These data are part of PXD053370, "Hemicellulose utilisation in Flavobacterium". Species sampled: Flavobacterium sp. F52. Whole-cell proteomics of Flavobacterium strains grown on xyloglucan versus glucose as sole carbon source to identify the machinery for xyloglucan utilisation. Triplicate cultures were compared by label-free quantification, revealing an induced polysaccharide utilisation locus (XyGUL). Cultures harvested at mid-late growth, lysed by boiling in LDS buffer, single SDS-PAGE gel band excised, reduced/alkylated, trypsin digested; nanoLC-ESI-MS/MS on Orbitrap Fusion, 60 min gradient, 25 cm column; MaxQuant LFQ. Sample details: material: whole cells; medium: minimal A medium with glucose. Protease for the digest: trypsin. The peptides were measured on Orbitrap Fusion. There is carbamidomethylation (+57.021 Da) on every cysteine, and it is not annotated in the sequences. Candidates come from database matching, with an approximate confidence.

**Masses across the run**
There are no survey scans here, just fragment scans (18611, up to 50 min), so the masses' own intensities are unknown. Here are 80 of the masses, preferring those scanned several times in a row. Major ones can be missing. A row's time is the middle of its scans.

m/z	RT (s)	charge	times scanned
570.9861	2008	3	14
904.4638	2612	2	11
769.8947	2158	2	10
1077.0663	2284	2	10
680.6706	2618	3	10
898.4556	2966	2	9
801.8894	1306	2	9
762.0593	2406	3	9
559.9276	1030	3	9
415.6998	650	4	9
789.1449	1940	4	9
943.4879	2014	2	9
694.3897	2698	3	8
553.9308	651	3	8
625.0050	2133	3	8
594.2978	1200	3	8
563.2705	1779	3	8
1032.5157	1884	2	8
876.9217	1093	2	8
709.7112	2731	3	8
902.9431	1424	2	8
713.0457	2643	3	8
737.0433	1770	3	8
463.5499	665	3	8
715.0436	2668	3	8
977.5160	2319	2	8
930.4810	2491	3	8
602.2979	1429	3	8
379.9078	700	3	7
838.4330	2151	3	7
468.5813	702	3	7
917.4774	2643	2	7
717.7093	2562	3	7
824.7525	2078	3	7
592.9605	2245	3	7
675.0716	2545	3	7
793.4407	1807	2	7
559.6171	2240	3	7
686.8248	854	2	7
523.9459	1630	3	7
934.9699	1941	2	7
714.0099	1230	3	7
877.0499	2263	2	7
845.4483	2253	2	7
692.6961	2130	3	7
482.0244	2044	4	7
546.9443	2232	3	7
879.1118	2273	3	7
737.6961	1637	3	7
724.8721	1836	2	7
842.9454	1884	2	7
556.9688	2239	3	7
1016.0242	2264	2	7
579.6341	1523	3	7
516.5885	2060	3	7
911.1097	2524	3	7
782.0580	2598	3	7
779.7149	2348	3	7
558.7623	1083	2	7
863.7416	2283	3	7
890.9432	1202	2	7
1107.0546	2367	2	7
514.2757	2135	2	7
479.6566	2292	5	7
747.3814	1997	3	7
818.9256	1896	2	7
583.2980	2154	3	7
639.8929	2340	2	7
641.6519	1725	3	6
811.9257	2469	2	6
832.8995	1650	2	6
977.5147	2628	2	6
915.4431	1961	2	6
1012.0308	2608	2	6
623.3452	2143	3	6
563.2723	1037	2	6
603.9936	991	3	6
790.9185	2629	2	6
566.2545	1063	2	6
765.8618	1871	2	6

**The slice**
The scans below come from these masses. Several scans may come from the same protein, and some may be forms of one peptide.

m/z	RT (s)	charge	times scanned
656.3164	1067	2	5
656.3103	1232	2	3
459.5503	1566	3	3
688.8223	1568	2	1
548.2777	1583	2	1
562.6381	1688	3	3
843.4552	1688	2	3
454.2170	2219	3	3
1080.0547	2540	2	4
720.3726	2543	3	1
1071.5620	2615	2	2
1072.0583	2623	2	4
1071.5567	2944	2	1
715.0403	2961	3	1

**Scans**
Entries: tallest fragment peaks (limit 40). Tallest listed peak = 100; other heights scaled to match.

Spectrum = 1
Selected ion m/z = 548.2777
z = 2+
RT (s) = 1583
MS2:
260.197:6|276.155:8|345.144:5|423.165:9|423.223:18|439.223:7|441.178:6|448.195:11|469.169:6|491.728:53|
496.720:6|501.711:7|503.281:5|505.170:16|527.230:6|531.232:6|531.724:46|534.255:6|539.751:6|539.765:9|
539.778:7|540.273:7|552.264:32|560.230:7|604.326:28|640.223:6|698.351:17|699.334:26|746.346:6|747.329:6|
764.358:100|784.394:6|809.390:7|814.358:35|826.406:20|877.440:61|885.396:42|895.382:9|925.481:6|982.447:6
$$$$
Potential peptides: {"AFICTQDLK": 0.99}
From: DNA gyrase subunit A (gyrA_1, A0AAC9GGJ5, Flavobacterium anhuiense)
Explained peaks: [(764.358, "y6"), (877.440, "y7"), (604.326, "y5"), (505.170, "int CTQD"), (539.765, "prec-17^2"), (439.223, "y7^2"), (260.197, "y2"), (747.329, "y6-17"), (746.346, "y6-18"), (503.281, "y4")]
Probably mixed in: NPADFEFEK, 2+, precursor 548.75. Ions: y2 276.155, y3 423.223, y4 552.264, y5 699.334, y6 814.358, y7 885.396, y8 982.447

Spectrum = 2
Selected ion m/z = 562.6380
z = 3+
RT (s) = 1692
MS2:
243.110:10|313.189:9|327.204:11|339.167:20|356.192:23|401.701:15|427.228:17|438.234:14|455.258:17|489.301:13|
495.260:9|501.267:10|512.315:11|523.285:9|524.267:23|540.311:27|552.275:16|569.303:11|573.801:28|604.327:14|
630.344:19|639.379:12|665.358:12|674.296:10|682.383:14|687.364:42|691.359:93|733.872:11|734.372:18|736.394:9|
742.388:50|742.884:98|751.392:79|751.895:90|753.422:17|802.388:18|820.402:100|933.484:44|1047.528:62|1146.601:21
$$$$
Potential peptides: {"AIQNLVNIESDDKVK": 0.99}
From: DNA gyrase subunit A (gyrA_1, A0AAC9GGJ5, Flavobacterium anhuiense)
Explained peaks: [(820.402, "y7"), (742.884, "y13-17^2"), (691.359, "y6"), (751.895, "y13^2 M+1"), (751.392, "y13^2"), (1047.528, "y9"), (742.388, "y13-18^2"), (933.484, "y8"), (687.364, "y12^2"), (573.801, "y10^2"), (540.311, "b5"), (356.192, "int IQN"), (524.267, "y9^2"), (1146.601, "y10"), (630.344, "y11^2"), (802.388, "y7-18"), (455.258, "int QNLV"), (753.422, "b7"), (427.228, "b4"), (401.701, "y7-18^2"), (604.327, "y5"), (489.301, "y4"), (639.379, "b6"), (327.204, "int NLV"), (512.315, "a5"), (243.110, "int QN"), (501.267, "y13^3"), (313.189, "b3"), (736.394, "b7-17"), (523.285, "b5-17")]

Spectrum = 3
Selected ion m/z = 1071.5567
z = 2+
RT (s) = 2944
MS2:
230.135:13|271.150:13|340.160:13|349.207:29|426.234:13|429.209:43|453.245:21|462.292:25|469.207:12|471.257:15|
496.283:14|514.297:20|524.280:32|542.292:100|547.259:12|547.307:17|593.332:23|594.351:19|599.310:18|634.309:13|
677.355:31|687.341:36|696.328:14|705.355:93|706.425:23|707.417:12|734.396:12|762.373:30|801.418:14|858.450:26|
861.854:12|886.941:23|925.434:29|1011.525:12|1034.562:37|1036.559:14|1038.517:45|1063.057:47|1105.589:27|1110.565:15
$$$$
Potential peptides: {"GAAASALYGYLAGNGVLMITTK": 0.90}
From: TonB-linked outer membrane protein, SusC/RagA family (SAMN02927916_3564, A0ABY0M307, Flavobacterium anhuiense)
Explained peaks: [(542.292, "b7"), (705.355, "b8"), (1063.057, "prec-17^2"), (1038.517, "b11"), (429.209, "b6"), (687.341, "b8-18"), (524.280, "b7-18"), (762.373, "b9"), (925.434, "b10"), (349.207, "y3"), (462.292, "y4"), (593.332, "y5"), (514.297, "a7"), (340.160, "b5-18")]

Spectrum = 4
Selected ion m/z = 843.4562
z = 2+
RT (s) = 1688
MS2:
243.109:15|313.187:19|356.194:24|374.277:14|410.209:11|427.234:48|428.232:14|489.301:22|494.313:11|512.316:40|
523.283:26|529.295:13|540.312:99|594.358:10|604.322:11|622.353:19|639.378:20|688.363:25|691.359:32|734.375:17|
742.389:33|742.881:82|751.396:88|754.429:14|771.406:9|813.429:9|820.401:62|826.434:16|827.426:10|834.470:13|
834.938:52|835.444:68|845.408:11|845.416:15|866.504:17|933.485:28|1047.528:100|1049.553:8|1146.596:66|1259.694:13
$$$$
Same neutral mass as scan 2, in a different charge state and at about the same time. Shared peaks include scan 2's y4, y5, y6, y7, y8, y9, y10 and y13^2.
Potential peptides: {"AIQNLVNIESDDKVK": 0.99}
From: DNA gyrase subunit A (gyrA_1, A0AAC9GGJ5, Flavobacterium anhuiense)
Explained peaks: [(1047.528, "y9"), (540.312, "b5"), (751.396, "y13^2"), (742.881, "y13-17^2"), (835.444, "prec-17^2 M+1"), (1146.596, "y10"), (820.401, "y7"), (834.938, "prec-17^2"), (427.234, "b4"), (512.316, "a5"), (742.389, "y13-18^2"), (691.359, "y6"), (933.485, "y8"), (523.283, "b5-17"), (356.194, "int IQN"), (489.301, "y4"), (639.378, "b6"), (313.187, "b3"), (622.353, "b6-17"), (866.504, "b8"), (243.109, "int QN"), (374.277, "y3"), (1259.694, "y11"), (410.209, "b4-17"), (604.322, "y5")]

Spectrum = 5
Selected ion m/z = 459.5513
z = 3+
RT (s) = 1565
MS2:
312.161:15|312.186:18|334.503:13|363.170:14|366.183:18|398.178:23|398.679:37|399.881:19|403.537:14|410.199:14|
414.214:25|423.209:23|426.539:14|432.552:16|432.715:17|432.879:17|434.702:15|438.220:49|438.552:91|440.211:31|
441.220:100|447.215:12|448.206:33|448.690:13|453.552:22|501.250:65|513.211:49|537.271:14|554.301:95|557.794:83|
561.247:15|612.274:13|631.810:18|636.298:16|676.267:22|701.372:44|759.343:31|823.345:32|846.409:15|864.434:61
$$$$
Potential peptides: {"DM(ox)IHYFIEHR": 0.99}
From: DNA gyrase subunit A (gyrA_1, A0AAC9GGJ5, Flavobacterium anhuiense)
Explained peaks: [(441.220, "y3"), (554.301, "y4"), (557.794, "y8^2"), (501.250, "y7^2"), (864.434, "y6"), (513.211, "b4"), (438.220, "prec-64^3"), (701.372, "y5"), (823.345, "b6"), (759.343, "b6-64"), (414.214, "int IHY"), (423.209, "y3-18"), (453.552, "prec-18^3"), (676.267, "b5"), (432.715, "y6^2"), (561.247, "int M(ox)IHY"), (537.271, "y4-17"), (612.274, "b5-64"), (334.503, "y7^3")]

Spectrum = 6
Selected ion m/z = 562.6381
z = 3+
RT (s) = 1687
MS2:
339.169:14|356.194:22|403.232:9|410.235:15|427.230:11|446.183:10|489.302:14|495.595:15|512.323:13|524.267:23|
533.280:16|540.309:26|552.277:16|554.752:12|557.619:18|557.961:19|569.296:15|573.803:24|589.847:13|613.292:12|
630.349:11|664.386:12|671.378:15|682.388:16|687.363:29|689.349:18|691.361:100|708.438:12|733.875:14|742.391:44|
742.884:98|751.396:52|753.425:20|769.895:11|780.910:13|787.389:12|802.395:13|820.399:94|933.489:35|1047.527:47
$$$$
The same precursor as scan 2 and at about the same time. The peaks in common include that scan's y7, y8, y9, y9^2, y10^2, y11^2, y12^2 and y13^2.
Potential peptides: {"AIQNLVNIESDDKVK": 0.99}
From: DNA gyrase subunit A (gyrA_1, A0AAC9GGJ5, Flavobacterium anhuiense)
Explained peaks: [(691.361, "y6"), (742.884, "y13-17^2"), (820.399, "y7"), (751.396, "y13^2"), (1047.527, "y9"), (742.391, "y13-18^2"), (933.489, "y8"), (687.363, "y12^2"), (540.309, "b5"), (573.803, "y10^2"), (524.267, "y9^2"), (356.194, "int IQN"), (753.425, "b7"), (489.302, "y4"), (802.395, "y7-18"), (630.349, "y11^2"), (427.230, "b4")]

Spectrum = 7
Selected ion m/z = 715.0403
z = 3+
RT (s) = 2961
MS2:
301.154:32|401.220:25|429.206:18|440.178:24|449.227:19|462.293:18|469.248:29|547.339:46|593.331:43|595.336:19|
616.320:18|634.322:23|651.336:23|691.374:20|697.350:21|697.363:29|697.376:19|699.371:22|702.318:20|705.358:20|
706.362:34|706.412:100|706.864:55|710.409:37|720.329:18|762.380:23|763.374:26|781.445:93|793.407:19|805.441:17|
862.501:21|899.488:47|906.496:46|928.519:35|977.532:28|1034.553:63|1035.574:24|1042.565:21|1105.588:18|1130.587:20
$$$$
Against scan 3, this peptide measures about 1.00 Da heavier. Recurring here: scan 3's b6, b8, b9, y4 and y5.
Potential peptides: {"GAAASALYGYLAGN(deam)GVLMITTK": 0.90}
From: TonB-linked outer membrane protein, SusC/RagA family (SAMN02927916_3564, A0ABY0M307, Flavobacterium anhuiense)
Explained peaks: [(706.412, "y6"), (1034.553, "y10"), (593.331, "y5"), (977.532, "y9"), (401.220, "int GVLM"), (762.380, "b9"), (862.501, "y8"), (705.358, "b8"), (691.374, "y13^2"), (462.293, "y4"), (429.206, "b6"), (1105.588, "y11")]

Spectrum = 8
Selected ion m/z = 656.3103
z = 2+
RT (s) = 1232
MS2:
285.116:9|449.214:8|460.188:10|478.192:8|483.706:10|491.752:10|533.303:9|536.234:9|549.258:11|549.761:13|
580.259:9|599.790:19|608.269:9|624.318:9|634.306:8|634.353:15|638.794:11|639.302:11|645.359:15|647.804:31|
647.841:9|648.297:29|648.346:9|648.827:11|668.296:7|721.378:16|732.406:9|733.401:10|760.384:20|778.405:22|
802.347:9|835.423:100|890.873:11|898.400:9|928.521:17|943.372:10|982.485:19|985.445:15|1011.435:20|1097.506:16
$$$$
Potential peptides: {"NTNFGGSTSAISR": 0.90}
From: TonB-linked outer membrane protein, SusC/RagA family (SAMN02927916_3564, A0ABY0M307, Flavobacterium anhuiense)
Explained peaks: [(835.423, "y9"), (647.804, "prec-17^2"), (778.405, "y8"), (760.384, "y8-18"), (982.485, "y10"), (721.378, "y7"), (634.353, "y6"), (491.752, "y10^2"), (460.188, "b4-17"), (533.303, "y5")]

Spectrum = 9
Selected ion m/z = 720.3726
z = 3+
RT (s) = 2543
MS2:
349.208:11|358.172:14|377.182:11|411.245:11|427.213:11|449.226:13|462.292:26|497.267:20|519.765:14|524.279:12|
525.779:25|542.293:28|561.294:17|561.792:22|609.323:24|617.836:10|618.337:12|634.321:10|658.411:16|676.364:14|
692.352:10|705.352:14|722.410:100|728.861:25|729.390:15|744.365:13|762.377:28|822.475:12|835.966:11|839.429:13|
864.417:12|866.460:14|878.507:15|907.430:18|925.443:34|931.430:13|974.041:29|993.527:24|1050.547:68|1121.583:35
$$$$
Compared with scan 7, this peptide measures about 16.00 Da heavier. Recurring here: scan 7's b8, b9 and y4. Shifted by that mass: that scan's y5 to 609.323, y6 to 722.410, y8 to 878.507, y9 to 993.527, y10 to 1050.547.
Potential peptides: {"GAAASALYGYLAGN(deam)GVLM(ox)ITTK": 0.99}
From: TonB-linked outer membrane protein, SusC/RagA family (SAMN02927916_3564, A0ABY0M307, Flavobacterium anhuiense)
Explained peaks: [(722.410, "y6"), (1050.547, "y10"), (1121.583, "y11"), (925.443, "b10"), (542.293, "b7"), (762.377, "b9"), (462.292, "y4"), (525.779, "y10^2"), (609.323, "y5"), (993.527, "y9"), (561.792, "y11^2 M+1"), (497.267, "y9^2"), (907.430, "b10-18"), (561.294, "y11^2"), (658.411, "y6-64"), (878.507, "y8"), (358.172, "b5"), (705.352, "b8"), (744.365, "b9-18"), (524.279, "b7-18"), (618.337, "y12^2 M+1"), (411.245, "y7^2"), (349.208, "y3"), (617.836, "y12^2")]

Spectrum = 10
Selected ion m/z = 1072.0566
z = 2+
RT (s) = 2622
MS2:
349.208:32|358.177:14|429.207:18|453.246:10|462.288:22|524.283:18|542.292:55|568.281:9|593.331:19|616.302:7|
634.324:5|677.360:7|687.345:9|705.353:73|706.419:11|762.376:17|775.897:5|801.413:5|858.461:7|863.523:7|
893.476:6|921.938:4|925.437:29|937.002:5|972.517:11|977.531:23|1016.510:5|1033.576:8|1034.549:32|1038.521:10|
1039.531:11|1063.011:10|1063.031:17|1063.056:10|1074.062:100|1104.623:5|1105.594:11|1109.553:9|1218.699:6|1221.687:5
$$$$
Same neutral mass as scan 7, in a different charge state, but 6 min earlier. The peaks in common include scan 7's b8, b9, y4, y5, y6, y9, y10 and y11.
Potential peptides: {"GAAASALYGYLAGN(deam)GVLMITTK": 0.90}
From: TonB-linked outer membrane protein, SusC/RagA family (SAMN02927916_3564, A0ABY0M307, Flavobacterium anhuiense)
Explained peaks: [(705.353, "b8"), (542.292, "b7"), (1034.549, "y10"), (349.208, "y3"), (925.437, "b10"), (977.531, "y9"), (462.288, "y4"), (593.331, "y5"), (524.283, "b7-18"), (429.207, "b6"), (762.376, "b9"), (358.177, "b5"), (1039.531, "b11 M+1"), (972.517, "y19^2"), (1105.594, "y11"), (706.419, "y6"), (1038.521, "b11"), (1063.056, "prec-18^2"), (1109.553, "b12"), (687.345, "b8-18"), (677.360, "a8"), (893.476, "y17^2"), (937.002, "y18^2"), (801.413, "y15^2")]

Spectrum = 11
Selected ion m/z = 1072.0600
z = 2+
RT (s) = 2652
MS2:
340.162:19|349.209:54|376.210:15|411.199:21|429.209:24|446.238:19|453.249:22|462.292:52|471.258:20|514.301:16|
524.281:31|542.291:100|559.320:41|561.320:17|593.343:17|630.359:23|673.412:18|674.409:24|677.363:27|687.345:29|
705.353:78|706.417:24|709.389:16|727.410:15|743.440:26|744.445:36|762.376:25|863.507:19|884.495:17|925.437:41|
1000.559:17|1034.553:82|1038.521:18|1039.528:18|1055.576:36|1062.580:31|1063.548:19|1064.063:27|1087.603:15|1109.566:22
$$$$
Same neutral mass as scan 7, at another charge, but 5 min earlier. The peaks in common include that scan's b6, b8, b9, y4, y5, y6 and y10.
Potential peptides: {"GAAASALYGYLAGN(deam)GVLMITTK": 0.90}
From: TonB-linked outer membrane protein, SusC/RagA family (SAMN02927916_3564, A0ABY0M307, Flavobacterium anhuiense)
Explained peaks: [(542.291, "b7"), (1034.553, "y10"), (705.353, "b8"), (349.209, "y3"), (462.292, "y4"), (925.437, "b10"), (524.281, "b7-18"), (687.345, "b8-18"), (677.363, "a8"), (762.376, "b9"), (706.417, "y6"), (429.209, "b6"), (1109.566, "b12"), (411.199, "b6-18"), (340.162, "b5-18"), (1063.548, "prec-17^2"), (1039.528, "b11 M+1"), (1038.521, "b11"), (593.343, "y5"), (514.301, "a7")]

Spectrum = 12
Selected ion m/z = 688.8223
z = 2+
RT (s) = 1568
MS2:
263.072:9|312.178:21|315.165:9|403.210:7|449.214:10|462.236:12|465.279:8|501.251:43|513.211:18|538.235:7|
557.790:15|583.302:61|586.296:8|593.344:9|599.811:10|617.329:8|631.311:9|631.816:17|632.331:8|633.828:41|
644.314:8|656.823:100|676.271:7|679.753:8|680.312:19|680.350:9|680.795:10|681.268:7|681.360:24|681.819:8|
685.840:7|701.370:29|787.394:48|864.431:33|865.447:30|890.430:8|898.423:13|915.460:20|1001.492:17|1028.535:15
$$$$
Same neutral mass as scan 5, in a different charge state and at about the same time. The peaks in common include that scan's b4, b5, y5, y6, y7^2 and y8^2.
Potential peptides: {"DM(ox)IHYFIEHR": 0.99}
From: DNA gyrase subunit A (gyrA_1, A0AAC9GGJ5, Flavobacterium anhuiense)
Explained peaks: [(656.823, "prec-64^2"), (501.251, "y7^2"), (864.431, "y6"), (701.370, "y5"), (312.178, "y2"), (680.312, "prec-17^2"), (513.211, "b4"), (1001.492, "y7"), (557.790, "y8^2"), (449.214, "b4-64"), (263.072, "b2"), (631.311, "y9^2"), (676.271, "b5")]

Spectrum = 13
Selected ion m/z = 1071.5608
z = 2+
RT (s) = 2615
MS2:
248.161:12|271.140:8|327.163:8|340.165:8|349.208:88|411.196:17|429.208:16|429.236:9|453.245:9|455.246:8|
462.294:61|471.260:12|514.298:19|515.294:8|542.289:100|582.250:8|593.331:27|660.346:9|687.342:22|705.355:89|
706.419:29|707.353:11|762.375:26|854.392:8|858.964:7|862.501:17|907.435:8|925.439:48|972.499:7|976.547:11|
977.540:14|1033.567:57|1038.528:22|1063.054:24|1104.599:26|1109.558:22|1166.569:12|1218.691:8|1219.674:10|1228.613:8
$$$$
Same precursor as scan 3, but 5 min earlier. Shared peaks include scan 3's b7, b8, b9, b10, b11, y3, y4 and y5.
Potential peptides: {"GAAASALYGYLAGNGVLMITTK": 0.99}
From: TonB-linked outer membrane protein, SusC/RagA family (SAMN02927916_3564, A0ABY0M307, Flavobacterium anhuiense)
Explained peaks: [(542.289, "b7"), (705.355, "b8"), (349.208, "y3"), (462.294, "y4"), (1033.567, "y10"), (925.439, "b10"), (706.419, "y6"), (593.331, "y5"), (762.375, "b9"), (1104.599, "y11"), (1063.054, "prec-17^2"), (1038.528, "b11"), (1109.558, "b12"), (687.342, "b8-18"), (514.298, "a7"), (862.501, "y8"), (411.196, "b6-18"), (429.208, "b6"), (1166.569, "b13"), (248.161, "y2"), (976.547, "y9"), (907.435, "b10-18"), (271.140, "b4"), (340.165, "b5-18")]

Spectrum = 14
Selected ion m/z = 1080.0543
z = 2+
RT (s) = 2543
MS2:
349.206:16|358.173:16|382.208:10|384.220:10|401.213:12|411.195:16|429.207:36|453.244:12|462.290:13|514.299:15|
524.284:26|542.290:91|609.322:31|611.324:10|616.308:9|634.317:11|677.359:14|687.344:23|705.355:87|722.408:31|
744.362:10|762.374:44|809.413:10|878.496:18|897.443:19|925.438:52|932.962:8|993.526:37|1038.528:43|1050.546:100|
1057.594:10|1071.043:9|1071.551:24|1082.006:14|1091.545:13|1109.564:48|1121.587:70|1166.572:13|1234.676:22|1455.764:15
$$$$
Same neutral mass as scan 9, in a different charge state and at about the same time. The peaks in common include scan 9's y3, y4, y5, y6, y8, y9, y10 and y11.
Potential peptides: {"GAAASALYGYLAGN(deam)GVLM(ox)ITTK": 0.99}
From: TonB-linked outer membrane protein, SusC/RagA family (SAMN02927916_3564, A0ABY0M307, Flavobacterium anhuiense)
Explained peaks: [(1050.546, "y10"), (542.290, "b7"), (705.355, "b8"), (1121.587, "y11"), (925.438, "b10"), (1109.564, "b12"), (762.374, "b9"), (1038.528, "b11"), (993.526, "y9"), (429.207, "b6"), (722.408, "y6"), (609.322, "y5"), (524.284, "b7-18"), (1071.551, "prec-17^2"), (687.344, "b8-18"), (1234.676, "y12"), (897.443, "a10"), (878.496, "y8"), (411.195, "b6-18"), (349.206, "y3"), (358.173, "b5"), (514.299, "a7"), (677.359, "a8"), (1166.572, "b13"), (1091.545, "b12-18"), (462.290, "y4"), (401.213, "a6"), (744.362, "b9-18"), (809.413, "y15^2"), (1071.043, "prec-18^2")]

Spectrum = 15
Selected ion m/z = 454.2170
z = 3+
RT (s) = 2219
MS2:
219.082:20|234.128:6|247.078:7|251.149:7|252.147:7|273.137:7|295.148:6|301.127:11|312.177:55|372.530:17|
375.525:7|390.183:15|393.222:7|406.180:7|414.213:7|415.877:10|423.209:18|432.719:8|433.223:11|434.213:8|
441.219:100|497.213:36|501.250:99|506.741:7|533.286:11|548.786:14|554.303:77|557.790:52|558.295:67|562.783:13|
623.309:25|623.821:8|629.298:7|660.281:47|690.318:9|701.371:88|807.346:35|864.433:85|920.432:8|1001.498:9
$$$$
Compared with scan 12, the neutral mass is about 16.00 Da lighter. Recurring here: scan 12's y2, y5, y6, y7, y7^2 and y8^2. Moved by the same mass, divided by the ion's charge: that scan's b2 to 247.078, b4 to 497.213, b5 to 660.281, y9^2 to 623.309.
Potential peptides: {"DMIHYFIEHR": 0.99}
From: DNA gyrase subunit A (gyrA_1, A0AAC9GGJ5, Flavobacterium anhuiense)
Explained peaks: [(441.219, "y3"), (501.250, "y7^2"), (701.371, "y5"), (864.433, "y6"), (554.303, "y4"), (558.295, "y8^2 M+1"), (312.177, "y2"), (557.790, "y8^2"), (660.281, "b5"), (497.213, "b4"), (807.346, "b6"), (623.309, "y9^2"), (219.082, "a2"), (423.209, "y3-18"), (548.786, "y8-18^2"), (301.127, "int HY"), (415.877, "y9^3"), (1001.498, "y7"), (920.432, "b7"), (432.719, "y6^2"), (251.149, "int IH"), (247.078, "b2"), (414.213, "int IHY"), (295.148, "y2-17")]

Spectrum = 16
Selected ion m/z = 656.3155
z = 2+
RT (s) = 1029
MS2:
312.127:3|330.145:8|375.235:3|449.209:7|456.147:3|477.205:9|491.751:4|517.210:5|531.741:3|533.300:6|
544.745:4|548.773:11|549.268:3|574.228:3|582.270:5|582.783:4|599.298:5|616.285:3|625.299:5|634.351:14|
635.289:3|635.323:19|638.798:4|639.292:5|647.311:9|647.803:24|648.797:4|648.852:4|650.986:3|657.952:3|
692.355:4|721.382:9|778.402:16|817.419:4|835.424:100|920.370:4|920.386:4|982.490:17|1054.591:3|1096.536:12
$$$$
Same precursor as scan 8, but 3 min earlier. The peaks in common include that scan's y5, y6, y7, y8, y9, y10 and y10^2.
Potential peptides: {"NTNFGGSTSAISR": 0.99}
From: TonB-linked outer membrane protein, SusC/RagA family (SAMN02927916_3564, A0ABY0M307, Flavobacterium anhuiense)
Explained peaks: [(835.424, "y9"), (647.803, "prec-17^2"), (982.490, "y10"), (778.402, "y8"), (634.351, "y6"), (1096.536, "y11"), (548.773, "y11^2"), (721.382, "y7"), (477.205, "b4"), (647.311, "prec-18^2"), (330.145, "b3"), (533.300, "y5"), (599.298, "y12^2"), (517.210, "b5-17"), (817.419, "y9-18"), (491.751, "y10^2"), (920.370, "b10-17"), (375.235, "y3"), (574.228, "b6-17"), (312.127, "b3-18")]

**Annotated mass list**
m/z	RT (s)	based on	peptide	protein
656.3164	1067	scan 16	NTNFGGSTSAISR	TonB-linked outer membrane protein, SusC/RagA family (A0ABY0M307)
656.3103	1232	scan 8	NTNFGGSTSAISR	TonB-linked outer membrane protein, SusC/RagA family (A0ABY0M307)
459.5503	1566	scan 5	DM(ox)IHYFIEHR	DNA gyrase subunit A (A0AAC9GGJ5)
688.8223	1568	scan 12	DM(ox)IHYFIEHR	DNA gyrase subunit A (A0AAC9GGJ5)
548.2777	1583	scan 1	AFICTQDLK	DNA gyrase subunit A (A0AAC9GGJ5)
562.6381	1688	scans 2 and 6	AIQNLVNIESDDKVK	DNA gyrase subunit A (A0AAC9GGJ5)
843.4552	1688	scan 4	AIQNLVNIESDDKVK	DNA gyrase subunit A (A0AAC9GGJ5)
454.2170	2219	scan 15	DMIHYFIEHR	DNA gyrase subunit A (A0AAC9GGJ5)
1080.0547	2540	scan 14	GAAASALYGYLAGN(deam)GVLM(ox)ITTK	TonB-linked outer membrane protein, SusC/RagA family (A0ABY0M307)
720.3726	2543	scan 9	GAAASALYGYLAGN(deam)GVLM(ox)ITTK	TonB-linked outer membrane protein, SusC/RagA family (A0ABY0M307)
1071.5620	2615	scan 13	GAAASALYGYLAGNGVLMITTK	TonB-linked outer membrane protein, SusC/RagA family (A0ABY0M307)
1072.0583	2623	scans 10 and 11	GAAASALYGYLAGN(deam)GVLMITTK	TonB-linked outer membrane protein, SusC/RagA family (A0ABY0M307)
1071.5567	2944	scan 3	GAAASALYGYLAGNGVLMITTK	TonB-linked outer membrane protein, SusC/RagA family (A0ABY0M307)
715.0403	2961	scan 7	GAAASALYGYLAGN(deam)GVLMITTK	TonB-linked outer membrane protein, SusC/RagA family (A0ABY0M307)

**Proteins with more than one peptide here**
- Scans 1, 2, 4, 5, 6, 12 and 15: 3 peptides of DNA gyrase subunit A (gyrA_1, A0AAC9GGJ5, Flavobacterium anhuiense). These scans cover residues 346-355 and 581-604 of its 884 residues.
- Scans 3, 7, 8, 9, 10, 11, 13, 14 and 16: 2 peptides of TonB-linked outer membrane protein, SusC/RagA family (SAMN02927916_3564, A0ABY0M307, Flavobacterium anhuiense). These scans cover residues 156-168 and 230-251 of its 1084 residues.